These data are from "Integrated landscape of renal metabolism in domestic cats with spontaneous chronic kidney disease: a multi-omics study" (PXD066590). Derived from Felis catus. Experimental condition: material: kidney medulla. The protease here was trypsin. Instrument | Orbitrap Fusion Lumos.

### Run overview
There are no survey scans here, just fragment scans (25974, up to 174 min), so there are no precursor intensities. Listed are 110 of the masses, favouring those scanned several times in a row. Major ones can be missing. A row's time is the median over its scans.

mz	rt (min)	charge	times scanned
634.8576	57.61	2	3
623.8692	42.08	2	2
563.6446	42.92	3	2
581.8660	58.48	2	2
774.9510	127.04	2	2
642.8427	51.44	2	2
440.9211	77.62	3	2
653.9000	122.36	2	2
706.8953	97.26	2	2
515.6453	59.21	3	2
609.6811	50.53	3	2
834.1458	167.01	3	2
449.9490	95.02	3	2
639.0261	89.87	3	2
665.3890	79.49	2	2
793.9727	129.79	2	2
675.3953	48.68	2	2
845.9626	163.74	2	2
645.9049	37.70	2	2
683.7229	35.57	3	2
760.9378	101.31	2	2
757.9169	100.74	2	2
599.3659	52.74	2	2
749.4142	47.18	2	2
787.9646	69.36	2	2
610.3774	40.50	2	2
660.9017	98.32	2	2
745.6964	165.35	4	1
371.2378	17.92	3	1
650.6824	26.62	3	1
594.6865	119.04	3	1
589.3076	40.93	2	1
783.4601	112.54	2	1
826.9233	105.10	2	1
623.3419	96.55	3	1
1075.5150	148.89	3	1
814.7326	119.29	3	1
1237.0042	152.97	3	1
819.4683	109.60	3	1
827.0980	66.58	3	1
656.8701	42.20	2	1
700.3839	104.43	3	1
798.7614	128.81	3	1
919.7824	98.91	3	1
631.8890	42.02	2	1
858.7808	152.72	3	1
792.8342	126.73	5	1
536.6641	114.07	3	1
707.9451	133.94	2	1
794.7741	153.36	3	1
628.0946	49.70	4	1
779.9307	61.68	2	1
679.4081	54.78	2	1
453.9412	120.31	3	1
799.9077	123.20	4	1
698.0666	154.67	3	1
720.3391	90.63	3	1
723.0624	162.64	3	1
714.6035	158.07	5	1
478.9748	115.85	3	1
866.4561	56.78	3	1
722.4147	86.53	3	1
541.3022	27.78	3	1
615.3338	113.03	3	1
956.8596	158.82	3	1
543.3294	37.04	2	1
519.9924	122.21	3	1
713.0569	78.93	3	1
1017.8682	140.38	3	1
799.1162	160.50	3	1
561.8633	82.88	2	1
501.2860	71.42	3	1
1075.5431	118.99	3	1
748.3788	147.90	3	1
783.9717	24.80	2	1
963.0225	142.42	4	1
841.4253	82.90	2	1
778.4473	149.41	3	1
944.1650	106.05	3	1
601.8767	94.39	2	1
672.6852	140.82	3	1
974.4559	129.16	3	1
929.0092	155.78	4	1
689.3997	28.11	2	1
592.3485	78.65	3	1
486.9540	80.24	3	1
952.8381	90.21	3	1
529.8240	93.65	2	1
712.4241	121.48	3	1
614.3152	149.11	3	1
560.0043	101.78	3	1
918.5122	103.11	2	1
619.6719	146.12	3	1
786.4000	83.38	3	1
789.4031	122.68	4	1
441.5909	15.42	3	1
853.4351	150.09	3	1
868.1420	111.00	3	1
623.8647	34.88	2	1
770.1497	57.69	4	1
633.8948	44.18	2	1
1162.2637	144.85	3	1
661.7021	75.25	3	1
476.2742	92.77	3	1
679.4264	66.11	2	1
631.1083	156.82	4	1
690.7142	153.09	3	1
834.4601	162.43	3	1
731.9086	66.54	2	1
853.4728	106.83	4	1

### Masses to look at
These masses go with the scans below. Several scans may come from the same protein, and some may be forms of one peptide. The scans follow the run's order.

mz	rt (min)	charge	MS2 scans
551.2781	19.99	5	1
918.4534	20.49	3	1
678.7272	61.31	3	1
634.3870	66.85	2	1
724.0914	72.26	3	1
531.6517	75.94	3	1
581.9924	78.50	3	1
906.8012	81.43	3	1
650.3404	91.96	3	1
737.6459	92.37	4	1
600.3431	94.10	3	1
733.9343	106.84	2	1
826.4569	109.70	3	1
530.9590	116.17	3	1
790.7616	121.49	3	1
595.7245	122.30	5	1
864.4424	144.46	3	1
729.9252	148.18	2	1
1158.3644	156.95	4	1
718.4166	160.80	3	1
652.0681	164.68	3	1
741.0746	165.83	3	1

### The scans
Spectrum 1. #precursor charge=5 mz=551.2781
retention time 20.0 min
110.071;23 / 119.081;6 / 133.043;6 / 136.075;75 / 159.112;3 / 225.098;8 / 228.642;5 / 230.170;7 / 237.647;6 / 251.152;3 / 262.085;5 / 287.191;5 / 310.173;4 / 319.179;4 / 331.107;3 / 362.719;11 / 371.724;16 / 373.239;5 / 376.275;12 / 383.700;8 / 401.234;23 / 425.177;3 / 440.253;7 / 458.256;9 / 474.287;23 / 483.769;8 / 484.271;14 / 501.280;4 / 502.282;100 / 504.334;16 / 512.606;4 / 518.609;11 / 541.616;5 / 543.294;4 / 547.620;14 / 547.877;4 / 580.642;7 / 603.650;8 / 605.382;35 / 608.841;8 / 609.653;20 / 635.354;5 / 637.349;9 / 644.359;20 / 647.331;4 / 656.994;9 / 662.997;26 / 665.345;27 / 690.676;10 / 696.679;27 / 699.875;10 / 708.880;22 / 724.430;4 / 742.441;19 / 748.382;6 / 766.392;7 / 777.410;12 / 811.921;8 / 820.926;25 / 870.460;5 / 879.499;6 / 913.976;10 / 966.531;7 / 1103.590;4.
Best hit: (+229.16)-GNTYTC(+57.02)SVSHEALHSHHTQK(+229.16), probability 0.99
Ion assignments:
  376.275 y1
  504.334 y2
  605.382 y3
  742.441 y4
  371.724 y4²⁺
  879.499 y5
  440.253 y5²⁺
  966.531 y6
  483.769 y6²⁺
  1103.590 y7
  608.841 y8²⁺
  644.359 y9²⁺
  708.880 y10²⁺
  777.410 y11²⁺
  518.609 y11³⁺
  820.926 y12²⁺
  547.620 y12³⁺
  870.460 y13²⁺
  580.642 y13³⁺
  913.976 y14²⁺
  609.653 y14³⁺
  662.997 y15³⁺
  696.679 y16³⁺
  287.191 b1
  401.234 b2
  502.282 b3
  665.345 b4
  766.392 b5
  724.430 y4-H2O
  362.719 y4-H2O²⁺
  543.294 y7-H2O²⁺
  635.354 y9-H2O²⁺
  699.875 y10-H2O²⁺
  811.921 y12-H2O²⁺
  484.271 b3-H2O
  647.331 b4-H2O
  748.382 b5-H2O
  373.239 a2
  474.287 a3
  637.349 a4
  547.877 prec-NH3⁵⁺
  225.098 internal-SH
  251.152 internal-LH
  262.085 internal-TC(+57.02)
  425.177 internal-SHEA
  110.071 H immonium
  133.043 C(cam) immonium
  136.075 Y immonium
  230.170 whole tag

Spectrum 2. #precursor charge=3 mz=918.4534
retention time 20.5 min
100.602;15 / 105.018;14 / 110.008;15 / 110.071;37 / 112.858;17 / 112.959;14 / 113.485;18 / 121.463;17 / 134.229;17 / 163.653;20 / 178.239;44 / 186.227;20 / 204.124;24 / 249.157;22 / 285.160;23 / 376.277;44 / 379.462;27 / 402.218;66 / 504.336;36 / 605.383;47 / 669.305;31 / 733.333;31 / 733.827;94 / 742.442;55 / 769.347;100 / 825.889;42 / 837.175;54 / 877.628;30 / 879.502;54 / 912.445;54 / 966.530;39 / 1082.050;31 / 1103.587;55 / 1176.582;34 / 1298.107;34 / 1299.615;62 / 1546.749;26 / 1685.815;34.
Against scan 1, the neutral mass is about 0.98 Da heavier. Recurring here: scan 1's y1, y2, y3, y4, y5, y6 and y7. Shifted by that mass: that scan's b2 to 402.218.
Best hit: (+229.16)-GN(+0.98)TYTC(+57.02)SVSHEALHSHHTQK(+229.16), probability 0.98
Ion assignments:
  376.277 y1
  504.336 y2
  605.383 y3
  742.442 y4
  879.502 y5
  966.530 y6
  1103.587 y7
  1176.582 y18²⁺
  402.218 b2
  669.305 b10²⁺
  733.827 b11²⁺
  769.347 b12²⁺
  825.889 b13²⁺
  912.445 prec-H2O³⁺
  110.071 H immonium

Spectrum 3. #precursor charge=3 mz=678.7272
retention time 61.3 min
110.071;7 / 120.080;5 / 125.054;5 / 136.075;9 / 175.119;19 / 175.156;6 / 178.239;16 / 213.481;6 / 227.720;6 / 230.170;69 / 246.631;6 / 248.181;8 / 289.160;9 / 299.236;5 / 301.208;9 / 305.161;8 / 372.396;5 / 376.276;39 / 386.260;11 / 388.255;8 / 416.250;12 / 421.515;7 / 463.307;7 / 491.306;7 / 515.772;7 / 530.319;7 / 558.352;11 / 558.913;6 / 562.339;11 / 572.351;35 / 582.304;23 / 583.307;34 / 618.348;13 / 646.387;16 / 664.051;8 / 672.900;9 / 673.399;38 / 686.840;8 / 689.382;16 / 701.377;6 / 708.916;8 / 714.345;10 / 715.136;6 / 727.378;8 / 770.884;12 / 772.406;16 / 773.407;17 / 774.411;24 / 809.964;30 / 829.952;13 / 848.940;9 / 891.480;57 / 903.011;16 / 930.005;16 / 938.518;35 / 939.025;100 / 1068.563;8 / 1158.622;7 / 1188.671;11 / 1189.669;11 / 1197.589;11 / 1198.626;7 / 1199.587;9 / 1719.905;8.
Best hit: (+229.16)-WTTAPK(+229.16)PTMADK(+229.16), probability 0.99
Ion assignments:
  376.276 y1
  491.306 y2
  562.339 y3
  891.480 y6
  673.399 y8²⁺
  708.916 y9²⁺
  809.964 y11²⁺
  416.250 b1
  618.348 b3
  689.382 b4
  572.351 b6²⁺
  829.952 b11²⁺
  388.255 a1
  230.170 whole tag

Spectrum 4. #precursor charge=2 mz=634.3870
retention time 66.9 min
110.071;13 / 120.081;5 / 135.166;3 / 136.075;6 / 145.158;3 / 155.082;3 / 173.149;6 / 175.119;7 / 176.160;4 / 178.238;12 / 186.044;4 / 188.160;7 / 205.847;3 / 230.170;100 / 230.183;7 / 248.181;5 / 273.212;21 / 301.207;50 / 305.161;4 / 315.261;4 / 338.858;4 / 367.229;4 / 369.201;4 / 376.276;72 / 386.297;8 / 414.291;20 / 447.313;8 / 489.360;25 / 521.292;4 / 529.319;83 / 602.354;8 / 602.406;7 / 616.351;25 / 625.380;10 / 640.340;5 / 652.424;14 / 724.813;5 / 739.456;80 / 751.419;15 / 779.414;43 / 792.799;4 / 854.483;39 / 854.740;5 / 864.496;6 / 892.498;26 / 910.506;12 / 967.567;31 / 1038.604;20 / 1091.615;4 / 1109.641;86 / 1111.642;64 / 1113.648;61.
Best hit: (+229.16)-ASVEYIK(+229.16), probability 0.25
Ion assignments:
  376.276 y1
  489.360 y2
  652.424 y3
  967.567 y6
  301.207 b1
  616.351 b4
  779.414 b5
  892.498 b6
  273.212 a1
  751.419 a5
  625.380 prec-H2O²⁺
  136.075 Y immonium
  230.170 whole tag

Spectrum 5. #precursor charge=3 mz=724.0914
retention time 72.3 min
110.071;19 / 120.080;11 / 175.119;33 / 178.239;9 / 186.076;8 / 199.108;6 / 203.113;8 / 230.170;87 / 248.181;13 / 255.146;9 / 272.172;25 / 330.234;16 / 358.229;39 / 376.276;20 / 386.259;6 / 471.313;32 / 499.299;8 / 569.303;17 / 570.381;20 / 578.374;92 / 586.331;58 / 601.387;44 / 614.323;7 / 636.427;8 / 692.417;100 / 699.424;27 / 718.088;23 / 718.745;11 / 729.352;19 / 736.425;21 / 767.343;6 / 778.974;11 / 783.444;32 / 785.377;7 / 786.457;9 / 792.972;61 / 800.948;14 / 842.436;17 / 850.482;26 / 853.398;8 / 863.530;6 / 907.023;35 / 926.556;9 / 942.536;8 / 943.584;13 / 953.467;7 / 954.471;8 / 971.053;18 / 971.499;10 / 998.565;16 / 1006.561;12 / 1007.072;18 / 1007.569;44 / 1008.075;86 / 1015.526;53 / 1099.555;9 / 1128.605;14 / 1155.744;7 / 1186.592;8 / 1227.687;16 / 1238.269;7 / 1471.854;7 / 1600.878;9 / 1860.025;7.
Best hit: (+229.16)-QLVESGGDLVK(+229.16)PGGSLR, probability 0.99
Ion assignments:
  175.119 y1
  586.331 y6
  943.584 y7
  1155.744 y9
  578.374 y9²⁺
  1471.854 y13
  736.425 y13²⁺
  1600.878 y14
  800.948 y14²⁺
  850.482 y15²⁺
  907.023 y16²⁺
  358.229 b1
  471.313 b2
  570.381 b3
  699.424 b4
  786.457 b5
  1015.526 b8
  1128.605 b9
  1227.687 b10
  792.972 b11²⁺
  569.303 y6-NH3
  926.556 y7-NH3
  330.234 a1
  718.088 prec-H2O³⁺
  230.170 whole tag

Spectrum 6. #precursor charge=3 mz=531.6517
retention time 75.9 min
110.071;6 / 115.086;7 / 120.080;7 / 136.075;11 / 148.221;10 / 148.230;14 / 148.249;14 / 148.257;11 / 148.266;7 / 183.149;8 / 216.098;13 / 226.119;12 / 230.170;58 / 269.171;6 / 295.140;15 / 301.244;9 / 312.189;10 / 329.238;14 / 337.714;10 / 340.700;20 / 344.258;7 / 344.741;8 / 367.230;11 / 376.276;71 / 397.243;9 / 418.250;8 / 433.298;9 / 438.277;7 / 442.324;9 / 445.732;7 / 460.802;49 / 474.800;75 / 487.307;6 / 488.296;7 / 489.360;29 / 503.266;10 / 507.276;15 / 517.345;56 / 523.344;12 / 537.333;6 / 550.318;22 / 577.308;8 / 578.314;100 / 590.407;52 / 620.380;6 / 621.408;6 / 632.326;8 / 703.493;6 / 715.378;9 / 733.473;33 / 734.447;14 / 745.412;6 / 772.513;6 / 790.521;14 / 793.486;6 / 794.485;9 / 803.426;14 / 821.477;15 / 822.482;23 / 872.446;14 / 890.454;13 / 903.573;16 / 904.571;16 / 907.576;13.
Best hit: (+229.16)-YGGAPQSLTLK(+229.16), probability 0.99
Ion assignments:
  376.276 y1
  489.360 y2
  590.407 y3
  703.493 y4
  790.521 y5
  507.276 b3
  578.314 b4
  803.426 b6
  890.454 b7
  772.513 y5-H2O
  872.446 b7-H2O
  550.318 a4
  226.119 internal-GAP
  136.075 Y immonium
  230.170 whole tag

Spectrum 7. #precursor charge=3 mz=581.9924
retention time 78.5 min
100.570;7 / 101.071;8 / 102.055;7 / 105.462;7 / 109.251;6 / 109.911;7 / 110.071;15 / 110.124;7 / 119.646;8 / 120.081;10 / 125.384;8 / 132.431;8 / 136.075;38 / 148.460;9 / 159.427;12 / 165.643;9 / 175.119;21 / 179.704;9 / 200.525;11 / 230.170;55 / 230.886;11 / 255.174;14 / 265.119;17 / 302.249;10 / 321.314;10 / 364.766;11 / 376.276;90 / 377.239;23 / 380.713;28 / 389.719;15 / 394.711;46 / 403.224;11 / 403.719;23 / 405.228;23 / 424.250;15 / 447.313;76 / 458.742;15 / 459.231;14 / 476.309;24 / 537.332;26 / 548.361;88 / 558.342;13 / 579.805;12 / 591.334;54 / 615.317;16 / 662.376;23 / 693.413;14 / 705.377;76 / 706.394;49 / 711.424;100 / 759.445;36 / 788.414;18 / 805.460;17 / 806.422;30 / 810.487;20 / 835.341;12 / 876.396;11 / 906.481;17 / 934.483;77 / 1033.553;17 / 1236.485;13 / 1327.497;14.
Best hit: (+229.16)-FVDNTQVYTAK(+229.16), probability 0.99
Ion assignments:
  376.276 y1
  447.313 y2
  548.361 y3
  711.424 y4
  810.487 y5
  377.239 b1
  476.309 b2
  591.334 b3
  705.377 b4
  806.422 b5
  934.483 b6
  1033.553 b7
  693.413 y4-H2O
  788.414 b5-H2O
  265.119 internal-YT
  101.071 Q immonium
  120.081 F immonium
  136.075 Y immonium
  230.170 whole tag

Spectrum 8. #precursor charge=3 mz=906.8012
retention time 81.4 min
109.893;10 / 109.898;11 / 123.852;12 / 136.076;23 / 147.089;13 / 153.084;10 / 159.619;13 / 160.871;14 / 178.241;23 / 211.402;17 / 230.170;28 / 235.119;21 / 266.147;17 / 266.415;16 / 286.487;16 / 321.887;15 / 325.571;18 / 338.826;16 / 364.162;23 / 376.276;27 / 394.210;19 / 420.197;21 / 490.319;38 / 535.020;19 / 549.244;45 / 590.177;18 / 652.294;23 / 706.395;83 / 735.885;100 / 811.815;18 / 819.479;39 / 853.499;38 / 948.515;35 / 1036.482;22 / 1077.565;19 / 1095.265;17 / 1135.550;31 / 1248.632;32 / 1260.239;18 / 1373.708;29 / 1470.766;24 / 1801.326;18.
Best hit: GQPHEPQVYVLPPAQEELSENK(+229.16), probability 0.99
Ion assignments:
  376.276 y1
  490.319 y2
  706.395 y4
  819.479 y5
  948.515 y6
  1077.565 y7
  1373.708 y10
  1470.766 y11
  735.885 y11²⁺
  420.197 b4
  549.244 b5
  1036.482 b9
  1135.550 b10
  1248.632 b11
  235.119 internal-PH
  364.162 internal-PHE
  394.210 internal-PPAQ
  652.294 internal-PPAQEE
  136.076 Y immonium
  230.170 whole tag

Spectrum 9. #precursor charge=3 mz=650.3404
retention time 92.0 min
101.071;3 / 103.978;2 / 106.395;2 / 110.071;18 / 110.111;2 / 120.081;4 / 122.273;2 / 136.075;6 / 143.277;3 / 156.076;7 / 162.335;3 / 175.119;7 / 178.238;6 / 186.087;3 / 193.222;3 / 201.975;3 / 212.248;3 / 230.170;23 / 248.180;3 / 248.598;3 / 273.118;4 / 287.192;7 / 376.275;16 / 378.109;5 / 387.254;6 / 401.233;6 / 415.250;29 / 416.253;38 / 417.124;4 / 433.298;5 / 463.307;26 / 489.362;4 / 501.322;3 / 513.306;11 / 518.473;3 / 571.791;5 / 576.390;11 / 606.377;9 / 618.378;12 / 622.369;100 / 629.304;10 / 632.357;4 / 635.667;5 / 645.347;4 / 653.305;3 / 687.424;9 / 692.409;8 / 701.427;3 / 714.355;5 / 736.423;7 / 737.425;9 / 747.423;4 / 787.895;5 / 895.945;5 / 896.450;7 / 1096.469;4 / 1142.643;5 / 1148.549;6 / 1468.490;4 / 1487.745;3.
Best hit: (+229.16)-GNPFRPEDDGIFVTR, probability 0.90
Ion assignments:
  175.119 y1
  692.409 y6
  1148.549 y10
  287.192 b1
  401.233 b2
  645.347 b4
  571.791 b8²⁺
  629.304 b9²⁺
  714.355 b11²⁺
  787.895 b12²⁺
  120.081 F immonium
  230.170 whole tag

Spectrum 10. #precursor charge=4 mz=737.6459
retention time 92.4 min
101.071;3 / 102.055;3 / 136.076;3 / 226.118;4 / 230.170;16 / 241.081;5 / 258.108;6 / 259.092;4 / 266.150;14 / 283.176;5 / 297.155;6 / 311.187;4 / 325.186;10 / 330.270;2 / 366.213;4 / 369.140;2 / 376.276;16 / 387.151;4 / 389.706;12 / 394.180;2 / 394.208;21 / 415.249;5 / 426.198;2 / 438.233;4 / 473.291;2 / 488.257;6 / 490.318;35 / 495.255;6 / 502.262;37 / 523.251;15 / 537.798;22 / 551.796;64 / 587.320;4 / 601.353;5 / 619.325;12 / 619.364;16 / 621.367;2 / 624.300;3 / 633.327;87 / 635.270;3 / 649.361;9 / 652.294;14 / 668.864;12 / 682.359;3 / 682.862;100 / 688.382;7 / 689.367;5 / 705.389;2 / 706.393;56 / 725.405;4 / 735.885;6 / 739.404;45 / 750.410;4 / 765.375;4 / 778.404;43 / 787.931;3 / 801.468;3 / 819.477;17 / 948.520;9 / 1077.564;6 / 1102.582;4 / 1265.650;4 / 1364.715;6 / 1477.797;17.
Relative to scan 8, the neutral mass is about 229.17 Da heavier. Recurring here: scan 8's y1, y2, y4, y5, y6, y7 and y11²⁺. Shifted by that mass: that scan's b4 to 649.361, b5 to 778.404, b9 to 1265.650, b10 to 1364.715, b11 to 1477.797.
Best hit: (+229.16)-GQPHEPQVYVLPPAQEELSENK(+229.16), probability 0.99
Ion assignments:
  376.276 y1
  490.318 y2
  619.364 y3
  706.393 y4
  819.477 y5
  948.520 y6
  1077.564 y7
  735.885 y11²⁺
  415.249 b2
  649.361 b4
  325.186 b4²⁺
  778.404 b5
  389.706 b5²⁺
  438.233 b6²⁺
  502.262 b7²⁺
  1102.582 b8
  551.796 b8²⁺
  1265.650 b9
  633.327 b9²⁺
  1364.715 b10
  682.862 b10²⁺
  1477.797 b11
  739.404 b11²⁺
  787.931 b12²⁺
  473.291 y2-NH3
  601.353 y3-H2O
  688.382 y4-H2O
  689.367 y4-NH3
  801.468 y5-H2O
  621.367 a4
  750.410 a5
  226.118 internal-QP
  241.081 internal-EE-H2O
  258.108 internal-QE
  259.092 internal-EE
  266.150 internal-PPA
  297.155 internal-PAQ
  369.140 internal-QEE-H2O
  387.151 internal-QEE
  394.208 internal-PPAQ
  426.198 internal-PAQE
  523.251 internal-PPAQE
  587.320 internal-PQVYV
  652.294 internal-PPAQEE
  101.071 Q immonium
  102.055 E immonium
  136.076 Y immonium
  230.170 whole tag

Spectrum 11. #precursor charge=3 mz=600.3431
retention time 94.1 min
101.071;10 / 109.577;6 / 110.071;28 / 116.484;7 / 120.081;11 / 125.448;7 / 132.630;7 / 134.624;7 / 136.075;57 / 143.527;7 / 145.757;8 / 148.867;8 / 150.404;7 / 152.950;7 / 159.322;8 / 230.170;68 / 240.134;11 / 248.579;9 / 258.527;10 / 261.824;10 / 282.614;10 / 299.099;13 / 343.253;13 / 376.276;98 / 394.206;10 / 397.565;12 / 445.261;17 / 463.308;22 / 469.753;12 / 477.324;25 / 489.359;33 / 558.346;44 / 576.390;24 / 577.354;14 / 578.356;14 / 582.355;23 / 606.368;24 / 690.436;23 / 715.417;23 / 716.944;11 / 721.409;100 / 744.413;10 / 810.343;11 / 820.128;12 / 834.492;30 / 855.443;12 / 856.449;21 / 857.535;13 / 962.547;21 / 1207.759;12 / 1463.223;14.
Best hit: (+229.16)-NTLYLQM(+15.99)NSLK(+229.16), probability 0.98
Ion assignments:
  376.276 y1
  489.359 y2
  576.390 y3
  690.436 y4
  445.261 b2
  558.346 b3
  721.409 b4
  834.492 b5
  962.547 b6
  101.071 Q immonium
  136.075 Y immonium
  230.170 whole tag

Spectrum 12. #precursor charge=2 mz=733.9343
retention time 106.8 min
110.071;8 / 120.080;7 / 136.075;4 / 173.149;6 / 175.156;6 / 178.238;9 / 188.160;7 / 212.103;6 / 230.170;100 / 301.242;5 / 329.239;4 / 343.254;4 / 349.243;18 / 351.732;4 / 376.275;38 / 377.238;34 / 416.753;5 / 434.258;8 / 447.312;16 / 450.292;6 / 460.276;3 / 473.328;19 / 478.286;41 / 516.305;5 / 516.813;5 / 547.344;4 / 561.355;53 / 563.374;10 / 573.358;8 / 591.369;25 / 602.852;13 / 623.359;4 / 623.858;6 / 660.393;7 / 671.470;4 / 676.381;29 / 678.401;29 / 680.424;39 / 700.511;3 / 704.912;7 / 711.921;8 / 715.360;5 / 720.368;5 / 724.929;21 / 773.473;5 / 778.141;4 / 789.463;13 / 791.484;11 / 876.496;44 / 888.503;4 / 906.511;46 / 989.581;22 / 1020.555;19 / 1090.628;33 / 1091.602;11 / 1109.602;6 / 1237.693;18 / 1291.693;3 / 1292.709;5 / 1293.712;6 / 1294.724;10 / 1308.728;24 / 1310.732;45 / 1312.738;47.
Best hit: (+229.16)-FTISIDNAK(+229.16), probability 0.99
Ion assignments:
  376.275 y1
  447.312 y2
  561.355 y3
  676.381 y4
  789.463 y5
  876.496 y6
  989.581 y7
  1090.628 y8
  377.238 b1
  478.286 b2
  591.369 b3
  678.401 b4
  791.484 b5
  906.511 b6
  1020.555 b7
  460.276 b2-H2O
  573.358 b3-H2O
  660.393 b4-H2O
  773.473 b5-H2O
  888.503 b6-H2O
  349.243 a1
  450.292 a2
  563.374 a3
  724.929 prec-H2O²⁺
  120.080 F immonium
  230.170 whole tag

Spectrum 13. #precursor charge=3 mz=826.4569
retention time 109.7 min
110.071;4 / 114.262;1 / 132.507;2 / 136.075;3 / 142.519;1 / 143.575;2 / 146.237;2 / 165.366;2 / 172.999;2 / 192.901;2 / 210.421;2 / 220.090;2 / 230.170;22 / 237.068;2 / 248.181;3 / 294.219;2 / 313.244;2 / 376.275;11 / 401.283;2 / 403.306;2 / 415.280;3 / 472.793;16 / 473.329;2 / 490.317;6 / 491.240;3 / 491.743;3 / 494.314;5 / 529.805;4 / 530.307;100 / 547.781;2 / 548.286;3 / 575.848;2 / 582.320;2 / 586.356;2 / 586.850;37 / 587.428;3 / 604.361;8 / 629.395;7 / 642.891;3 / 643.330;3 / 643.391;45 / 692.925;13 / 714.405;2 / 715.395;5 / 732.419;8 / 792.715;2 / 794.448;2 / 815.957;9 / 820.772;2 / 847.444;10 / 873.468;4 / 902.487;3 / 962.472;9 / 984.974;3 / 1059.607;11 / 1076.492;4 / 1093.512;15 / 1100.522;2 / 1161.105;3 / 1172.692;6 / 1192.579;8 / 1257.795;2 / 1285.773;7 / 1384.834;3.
Best hit: (+229.16)-K(+229.16)LEDDILVMDDQNNK(+229.16), probability 0.99
Ion assignments:
  376.275 y1
  490.317 y2
  604.361 y3
  732.419 y4
  847.444 y5
  962.472 y6
  1093.512 y7
  1192.579 y8
  587.428 b1
  294.219 b1²⁺
  415.280 b3²⁺
  472.793 b4²⁺
  1059.607 b5
  530.307 b5²⁺
  1172.692 b6
  586.850 b6²⁺
  1285.773 b7
  643.391 b7²⁺
  1384.834 b8
  692.925 b8²⁺
  815.957 b10²⁺
  873.468 b11²⁺
  714.405 y4-H2O
  715.395 y4-NH3
  1076.492 y7-NH3
  820.772 prec-NH3³⁺
  230.170 whole tag

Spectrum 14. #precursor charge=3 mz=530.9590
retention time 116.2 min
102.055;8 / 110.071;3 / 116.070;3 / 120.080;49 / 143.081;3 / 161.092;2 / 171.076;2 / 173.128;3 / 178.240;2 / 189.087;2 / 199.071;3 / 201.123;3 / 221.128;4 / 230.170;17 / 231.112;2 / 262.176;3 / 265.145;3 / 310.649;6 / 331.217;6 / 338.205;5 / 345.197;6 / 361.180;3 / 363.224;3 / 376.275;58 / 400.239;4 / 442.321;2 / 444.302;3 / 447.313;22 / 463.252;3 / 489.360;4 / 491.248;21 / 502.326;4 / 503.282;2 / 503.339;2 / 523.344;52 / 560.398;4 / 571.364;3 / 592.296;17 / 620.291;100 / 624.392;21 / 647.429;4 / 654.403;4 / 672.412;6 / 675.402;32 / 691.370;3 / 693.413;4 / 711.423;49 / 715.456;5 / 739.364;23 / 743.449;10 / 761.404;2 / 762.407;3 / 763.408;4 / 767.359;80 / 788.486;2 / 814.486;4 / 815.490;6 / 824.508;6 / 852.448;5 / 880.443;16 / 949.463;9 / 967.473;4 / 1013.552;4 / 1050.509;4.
Best hit: (+229.16)-TC(+57.02)EFLSTFK(+229.16), probability 0.99
Ion assignments:
  376.275 y1
  523.344 y2
  262.176 y2²⁺
  624.392 y3
  711.423 y4
  824.508 y5
  331.217 b1
  491.248 b2
  620.291 b3
  767.359 b4
  880.443 b5
  967.473 b6
  693.413 y4-H2O
  949.463 b6-H2O
  1050.509 b7-H2O
  463.252 a2
  592.296 a3
  739.364 a4
  852.448 a5
  161.092 internal-ST-CO
  171.076 internal-ST-H2O
  173.128 internal-LS-CO
  189.087 internal-ST
  201.123 internal-LS
  102.055 E immonium
  120.080 F immonium
  230.170 whole tag

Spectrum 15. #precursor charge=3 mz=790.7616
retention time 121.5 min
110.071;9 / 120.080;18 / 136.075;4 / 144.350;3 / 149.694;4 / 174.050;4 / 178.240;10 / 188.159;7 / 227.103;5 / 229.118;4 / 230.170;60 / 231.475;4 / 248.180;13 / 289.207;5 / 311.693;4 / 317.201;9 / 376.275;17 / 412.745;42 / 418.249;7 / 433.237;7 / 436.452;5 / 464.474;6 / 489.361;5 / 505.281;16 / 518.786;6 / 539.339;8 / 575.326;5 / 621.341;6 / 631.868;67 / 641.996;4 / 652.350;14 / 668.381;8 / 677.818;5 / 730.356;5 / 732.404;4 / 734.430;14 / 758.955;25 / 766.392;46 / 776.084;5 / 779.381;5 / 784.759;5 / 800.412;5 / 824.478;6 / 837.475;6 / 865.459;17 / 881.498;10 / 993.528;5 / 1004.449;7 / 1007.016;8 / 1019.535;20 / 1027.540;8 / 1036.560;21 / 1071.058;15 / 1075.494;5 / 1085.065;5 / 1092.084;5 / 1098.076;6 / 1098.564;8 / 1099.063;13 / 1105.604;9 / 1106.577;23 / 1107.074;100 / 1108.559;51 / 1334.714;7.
Best hit: (+229.16)-STSFNVQDLLPDREYK(+229.16), probability 0.99
Ion assignments:
  376.275 y1
  539.339 y2
  668.381 y3
  824.478 y4
  412.745 y4²⁺
  1036.560 y6
  518.786 y6²⁺
  575.326 y7²⁺
  631.868 y8²⁺
  1027.540 y15²⁺
  317.201 b1
  418.249 b2
  505.281 b3
  652.350 b4
  766.392 b5
  865.459 b6
  993.528 b7
  1334.714 b10
  1019.535 y6-NH3
  289.207 a1
  784.759 prec-H2O³⁺
  229.118 internal-DL
  120.080 F immonium
  136.075 Y immonium
  230.170 whole tag
Probable second peptide in the scan: (+229.16)-YVELFLNSTAGASGGAYEHR, charge 3, m/z 791.07; its peaks: b3 621.341, b4 734.430, b5 881.498, y10 1004.449, y11 1075.494

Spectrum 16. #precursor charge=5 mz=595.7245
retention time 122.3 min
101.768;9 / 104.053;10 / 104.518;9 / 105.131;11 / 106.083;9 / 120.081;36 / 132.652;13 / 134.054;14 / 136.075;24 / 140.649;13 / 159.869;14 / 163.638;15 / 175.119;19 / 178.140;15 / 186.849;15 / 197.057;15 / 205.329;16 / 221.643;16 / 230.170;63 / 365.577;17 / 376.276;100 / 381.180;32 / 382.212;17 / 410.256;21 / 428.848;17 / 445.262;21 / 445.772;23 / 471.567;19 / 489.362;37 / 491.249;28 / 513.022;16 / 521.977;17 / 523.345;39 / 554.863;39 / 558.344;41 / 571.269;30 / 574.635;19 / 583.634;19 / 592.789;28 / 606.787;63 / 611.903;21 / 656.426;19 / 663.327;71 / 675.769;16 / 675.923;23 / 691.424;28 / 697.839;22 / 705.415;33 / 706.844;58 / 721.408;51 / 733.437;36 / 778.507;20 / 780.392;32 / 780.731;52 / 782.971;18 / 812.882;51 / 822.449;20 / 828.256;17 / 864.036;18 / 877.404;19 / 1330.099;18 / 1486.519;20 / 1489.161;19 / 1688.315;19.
Best hit: (+229.16)-HDLDRDC(+57.02)ALSPDELK(+229.16)DLFK(+229.16), probability 0.99
Ion assignments:
  376.276 y1
  523.345 y2
  554.863 y5²⁺
  675.923 y7²⁺
  733.437 y8²⁺
  491.249 b6²⁺
  571.269 b7²⁺
  381.180 b7³⁺
  606.787 b8²⁺
  663.327 b9²⁺
  706.844 b10²⁺
  471.567 b10³⁺
  812.882 b12²⁺
  877.404 b13²⁺
  780.392 b16³⁺
  697.839 b10-H2O²⁺
  120.081 F immonium
  230.170 whole tag
  780.731 b16³⁺+i

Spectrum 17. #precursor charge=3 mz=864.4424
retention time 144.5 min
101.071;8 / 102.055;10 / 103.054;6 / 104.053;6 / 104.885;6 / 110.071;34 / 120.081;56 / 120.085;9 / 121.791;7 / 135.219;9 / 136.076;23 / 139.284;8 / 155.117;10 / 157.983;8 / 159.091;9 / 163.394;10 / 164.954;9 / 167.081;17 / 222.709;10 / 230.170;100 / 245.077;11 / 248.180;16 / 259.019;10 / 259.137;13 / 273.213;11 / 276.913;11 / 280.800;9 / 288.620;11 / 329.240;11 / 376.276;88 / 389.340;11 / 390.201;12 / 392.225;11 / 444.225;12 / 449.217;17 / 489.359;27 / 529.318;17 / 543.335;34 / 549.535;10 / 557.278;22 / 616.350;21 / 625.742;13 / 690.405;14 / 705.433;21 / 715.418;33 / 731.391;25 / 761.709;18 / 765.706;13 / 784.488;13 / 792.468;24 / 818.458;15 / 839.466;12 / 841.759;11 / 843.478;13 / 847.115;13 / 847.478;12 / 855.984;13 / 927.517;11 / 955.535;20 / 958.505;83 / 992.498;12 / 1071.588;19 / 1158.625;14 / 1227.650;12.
Best hit: (+229.16)-LGESVQDLSSFDEYSSELK(+229.16), probability 0.99
Ion assignments:
  376.276 y1
  489.359 y2
  705.433 y4
  792.468 y5
  955.535 y6
  529.318 b3
  616.350 b4
  715.418 b5
  843.478 b6
  958.505 b7
  1071.588 b8
  1158.625 b9
  1227.650 b10-H2O
  245.077 internal-DE
  101.071 Q immonium
  102.055 E immonium
  120.081 F immonium
  136.076 Y immonium
  230.170 whole tag

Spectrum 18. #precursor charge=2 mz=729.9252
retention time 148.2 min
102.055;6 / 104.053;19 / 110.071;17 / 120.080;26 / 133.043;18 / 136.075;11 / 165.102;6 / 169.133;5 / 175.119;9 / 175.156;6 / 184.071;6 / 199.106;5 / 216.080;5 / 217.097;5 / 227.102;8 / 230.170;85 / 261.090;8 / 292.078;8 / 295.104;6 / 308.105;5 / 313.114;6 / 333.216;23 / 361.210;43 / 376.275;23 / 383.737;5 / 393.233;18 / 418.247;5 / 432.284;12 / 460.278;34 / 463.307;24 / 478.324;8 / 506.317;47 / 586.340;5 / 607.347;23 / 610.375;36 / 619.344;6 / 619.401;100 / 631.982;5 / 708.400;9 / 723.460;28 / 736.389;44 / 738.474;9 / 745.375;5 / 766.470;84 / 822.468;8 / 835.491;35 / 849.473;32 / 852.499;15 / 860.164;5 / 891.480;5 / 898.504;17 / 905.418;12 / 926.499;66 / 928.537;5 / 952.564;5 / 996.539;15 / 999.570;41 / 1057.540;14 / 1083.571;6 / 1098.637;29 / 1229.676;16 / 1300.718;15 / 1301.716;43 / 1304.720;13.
Best hit: (+229.16)-MVFQ(+0.98)LFSK(+229.16), probability 0.99
Ion assignments:
  376.275 y1
  463.307 y2
  610.375 y3
  723.460 y4
  852.499 y5
  999.570 y6
  1098.637 y7
  361.210 b1
  460.278 b2
  607.347 b3
  736.389 b4
  849.473 b5
  996.539 b6
  1083.571 b7
  333.216 a1
  432.284 a2
  104.053 M immonium
  120.080 F immonium
  230.170 whole tag

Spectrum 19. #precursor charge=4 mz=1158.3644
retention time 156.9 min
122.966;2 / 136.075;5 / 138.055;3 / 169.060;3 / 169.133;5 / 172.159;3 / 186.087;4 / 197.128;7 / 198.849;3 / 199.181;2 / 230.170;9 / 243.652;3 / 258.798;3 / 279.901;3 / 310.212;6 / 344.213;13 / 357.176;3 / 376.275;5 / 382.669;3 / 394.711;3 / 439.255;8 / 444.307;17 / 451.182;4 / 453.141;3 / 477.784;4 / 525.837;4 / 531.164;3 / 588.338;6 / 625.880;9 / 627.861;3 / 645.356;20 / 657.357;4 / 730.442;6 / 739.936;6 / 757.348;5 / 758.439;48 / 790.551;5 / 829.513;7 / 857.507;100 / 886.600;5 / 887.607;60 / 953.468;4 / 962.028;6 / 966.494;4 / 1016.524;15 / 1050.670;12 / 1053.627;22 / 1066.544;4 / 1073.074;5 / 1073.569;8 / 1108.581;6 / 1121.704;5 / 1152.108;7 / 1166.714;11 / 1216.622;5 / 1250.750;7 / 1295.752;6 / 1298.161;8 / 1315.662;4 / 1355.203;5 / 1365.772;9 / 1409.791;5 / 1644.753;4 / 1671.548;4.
Best hit: (+229.16)-NPFGLVPVLENSQGQLIYESAITC(+57.02)EYLDEAYPGK(+229.16)K(+229.16), probability 0.99
Ion assignments:
  376.275 y1
  790.551 y3
  887.607 y4
  444.307 y4²⁺
  1050.670 y5
  525.837 y5²⁺
  1121.704 y6
  1250.750 y7
  625.880 y7²⁺
  1365.772 y8
  739.936 y9²⁺
  1016.524 y13²⁺
  1073.074 y14²⁺
  1108.581 y15²⁺
  1152.108 y16²⁺
  1216.622 y17²⁺
  1298.161 y18²⁺
  344.213 b1
  588.338 b3
  645.356 b4
  758.439 b5
  857.507 b6
  1053.627 b8
  1166.714 b9
  1295.752 b10
  1409.791 b11
  730.442 a5
  829.513 a6
  169.133 internal-VP-CO
  186.087 internal-QG
  197.128 internal-VP
  310.212 internal-LVP
  357.176 internal-LEN
  439.255 internal-PVLE
  451.182 internal-YESA
  453.141 internal-C(+57.02)EY
  136.075 Y immonium
  230.170 whole tag
  1073.569 y14²⁺+i

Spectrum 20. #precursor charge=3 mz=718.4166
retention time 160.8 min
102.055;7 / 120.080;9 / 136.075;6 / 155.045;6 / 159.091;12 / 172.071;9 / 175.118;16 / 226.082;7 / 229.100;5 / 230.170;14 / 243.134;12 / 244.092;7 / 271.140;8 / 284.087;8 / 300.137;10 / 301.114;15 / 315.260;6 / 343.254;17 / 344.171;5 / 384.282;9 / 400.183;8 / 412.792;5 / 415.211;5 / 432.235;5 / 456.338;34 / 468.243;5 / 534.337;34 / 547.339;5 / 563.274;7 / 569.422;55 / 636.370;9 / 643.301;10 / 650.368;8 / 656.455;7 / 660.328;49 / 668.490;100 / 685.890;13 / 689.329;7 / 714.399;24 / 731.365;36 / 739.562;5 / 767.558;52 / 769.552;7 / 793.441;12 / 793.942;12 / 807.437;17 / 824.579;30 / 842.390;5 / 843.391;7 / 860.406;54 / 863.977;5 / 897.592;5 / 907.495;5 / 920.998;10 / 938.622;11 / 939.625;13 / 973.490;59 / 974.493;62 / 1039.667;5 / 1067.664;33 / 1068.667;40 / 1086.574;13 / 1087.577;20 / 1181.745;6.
Best hit: (+229.16)-ILIVVGNEIIEAPMAWR, probability 0.99
Ion assignments:
  175.118 y1
  432.235 y3
  563.274 y4
  660.328 y5
  731.365 y6
  860.406 y7
  973.490 y8
  1086.574 y9
  343.254 b1
  456.338 b2
  569.422 b3
  668.490 b4
  767.558 b5
  824.579 b6
  938.622 b7
  1067.664 b8
  344.171 y2-NH3
  415.211 y3-NH3
  643.301 y5-NH3
  842.390 y7-H2O
  315.260 a1
  739.562 a5
  1039.667 a8
  172.071 internal-GN
  226.082 internal-NE-H2O
  229.100 internal-PM
  243.134 internal-EI
  244.092 internal-NE
  271.140 internal-VGN
  300.137 internal-APM
  301.114 internal-GNE
  400.183 internal-VGNE
  102.055 E immonium
  159.091 W immonium
  230.170 whole tag
  939.625 b7+i
  974.493 y8+i
  1068.667 b8+i

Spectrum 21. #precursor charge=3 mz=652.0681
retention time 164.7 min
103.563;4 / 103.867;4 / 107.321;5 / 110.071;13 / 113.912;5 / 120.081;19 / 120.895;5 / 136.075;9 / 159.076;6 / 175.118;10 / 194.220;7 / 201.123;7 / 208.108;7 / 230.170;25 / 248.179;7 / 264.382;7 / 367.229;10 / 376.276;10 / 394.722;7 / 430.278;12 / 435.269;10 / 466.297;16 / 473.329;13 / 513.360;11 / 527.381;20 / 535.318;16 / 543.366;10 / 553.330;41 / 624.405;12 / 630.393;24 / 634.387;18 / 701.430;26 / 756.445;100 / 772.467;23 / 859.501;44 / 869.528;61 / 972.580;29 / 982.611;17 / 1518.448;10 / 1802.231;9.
Best hit: (+229.16)-AVLAGDLILSAASIALAR, probability 0.99
Ion assignments:
  175.118 y1
  430.278 y4
  543.366 y5
  630.393 y6
  701.430 y7
  772.467 y8
  859.501 y9
  972.580 y10
  513.360 b3
  756.445 b6
  869.528 b7
  982.611 b8
  159.076 internal-SA
  201.123 internal-LS
  230.170 whole tag

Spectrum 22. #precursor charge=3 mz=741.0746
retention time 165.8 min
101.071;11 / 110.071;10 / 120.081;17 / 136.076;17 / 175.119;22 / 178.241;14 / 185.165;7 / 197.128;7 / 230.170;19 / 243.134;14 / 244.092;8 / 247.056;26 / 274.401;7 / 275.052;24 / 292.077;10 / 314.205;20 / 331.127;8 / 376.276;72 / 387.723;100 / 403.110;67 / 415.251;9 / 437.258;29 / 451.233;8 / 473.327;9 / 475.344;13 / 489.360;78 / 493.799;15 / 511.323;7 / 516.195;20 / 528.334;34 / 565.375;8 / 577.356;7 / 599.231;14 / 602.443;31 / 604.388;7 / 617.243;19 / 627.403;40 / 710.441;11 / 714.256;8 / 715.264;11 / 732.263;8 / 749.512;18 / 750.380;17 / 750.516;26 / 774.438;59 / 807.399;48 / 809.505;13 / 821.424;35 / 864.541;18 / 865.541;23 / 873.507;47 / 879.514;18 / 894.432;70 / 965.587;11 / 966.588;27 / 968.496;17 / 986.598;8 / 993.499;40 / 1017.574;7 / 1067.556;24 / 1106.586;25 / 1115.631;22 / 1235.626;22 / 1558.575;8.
Best hit: (+229.16)-ANIVM(+15.99)VLEIVSGGELFER, probability 0.99
Ion assignments:
  175.119 y1
  451.233 y3
  750.380 y6
  807.399 y7
  894.432 y8
  993.499 y9
  1106.586 y10
  1235.626 y11
  415.251 b2
  528.334 b3
  627.403 b4
  774.438 b5
  873.507 b6
  986.598 b7
  1115.631 b8
  710.441 b5-CH4SO
  809.505 b6-CH4SO
  244.092 internal-GGE
  331.127 internal-SGGE
  120.081 F immonium
  230.170 whole tag
Probable second peptide in the scan: (+229.16)-ISFDEFVYIFQEVK(+229.16), charge 3, m/z 741.41; its peaks: y1 376.276, y2 475.344, b3 577.356, y3 604.388, b5 821.424, y5 879.514, b6 968.496, b7 1067.556

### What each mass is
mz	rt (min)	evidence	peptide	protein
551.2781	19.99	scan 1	(+229.16)-GNTYTC(+57.02)SVSHEALHSHHTQK(+229.16)	Ig-like domain-containing protein (A0ABI7Y1J8)
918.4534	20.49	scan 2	(+229.16)-GN(+0.98)TYTC(+57.02)SVSHEALHSHHTQK(+229.16)	Ig-like domain-containing protein (A0ABI7Y1J8)
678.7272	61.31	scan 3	(+229.16)-WTTAPK(+229.16)PTMADK(+229.16)	GATM
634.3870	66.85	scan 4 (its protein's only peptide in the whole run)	(+229.16)-ASVEYIK(+229.16) (only a guess)	TFEC, if the peptide is right (rests on one peptide)
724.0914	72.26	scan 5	(+229.16)-QLVESGGDLVK(+229.16)PGGSLR	Ig-like domain-containing protein (A0ABI7Y1J8)
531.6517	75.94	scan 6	(+229.16)-YGGAPQSLTLK(+229.16)	AP2A1
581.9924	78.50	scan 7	(+229.16)-FVDNTQVYTAK(+229.16)	Ig-like domain-containing protein (A0ABI7Y1J8)
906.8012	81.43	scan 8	GQPHEPQVYVLPPAQEELSENK(+229.16)	Ig-like domain-containing protein (A0ABI7Y1J8)
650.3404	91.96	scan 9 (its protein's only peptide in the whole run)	(+229.16)-GNPFRPEDDGIFVTR	ERBIN (rests on one peptide)
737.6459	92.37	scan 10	(+229.16)-GQPHEPQVYVLPPAQEELSENK(+229.16)	Ig-like domain-containing protein (A0ABI7Y1J8)
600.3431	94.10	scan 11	(+229.16)-NTLYLQM(+15.99)NSLK(+229.16)	Ig-like domain-containing protein (A0ABI7Y1J8)
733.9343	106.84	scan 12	(+229.16)-FTISIDNAK(+229.16)	a variant or close relative of Ig-like domain-containing protein (A0ABI7Y1J8)
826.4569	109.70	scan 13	(+229.16)-K(+229.16)LEDDILVMDDQNNK(+229.16)	MYH11
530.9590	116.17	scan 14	(+229.16)-TC(+57.02)EFLSTFK(+229.16)	SERPINB9
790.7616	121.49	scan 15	(+229.16)-STSFNVQDLLPDREYK(+229.16)	MYLK
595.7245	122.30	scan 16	(+229.16)-HDLDRDC(+57.02)ALSPDELK(+229.16)DLFK(+229.16)	RHOT1
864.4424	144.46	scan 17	(+229.16)-LGESVQDLSSFDEYSSELK(+229.16)	ATP6V1H
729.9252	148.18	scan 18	(+229.16)-MVFQ(+0.98)LFSK(+229.16)	GSTO1
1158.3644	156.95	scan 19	(+229.16)-NPFGLVPVLENSQGQLIYESAITC(+57.02)EYLDEAYPGK(+229.16)K(+229.16)	GSTO1
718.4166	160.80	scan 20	(+229.16)-ILIVVGNEIIEAPMAWR	GATM
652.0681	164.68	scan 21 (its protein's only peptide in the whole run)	(+229.16)-AVLAGDLILSAASIALAR	PDSS1 (rests on one peptide)
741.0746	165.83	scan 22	(+229.16)-ANIVM(+15.99)VLEIVSGGELFER	MYLK

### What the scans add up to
- Scans 1, 2, 5, 7, 8, 10, 11 and 12: 6 peptides of Ig-like domain-containing protein (A0ABI7Y1J8) or of its close relatives.
- Scans 3 and 20: 2 peptides of Glycine amidinotransferase (GATM, A0ABI8A4C5). These scans cover residues 203-219 and 242-253 of its 455 residues.
- Scans 15 and 22: 2 peptides of Myosin light chain kinase, smooth muscle (MYLK, A0ABI7XTJ0). These scans cover residues 1517-1532 and 1663-1680 of its 2047 residues.
- Scans 18 and 19: 2 peptides of Glutathione-dependent dehydroascorbate reductase (GSTO1, A0ABI7VZB1). These scans cover residues 142-176 and 190-197 of its 316 residues.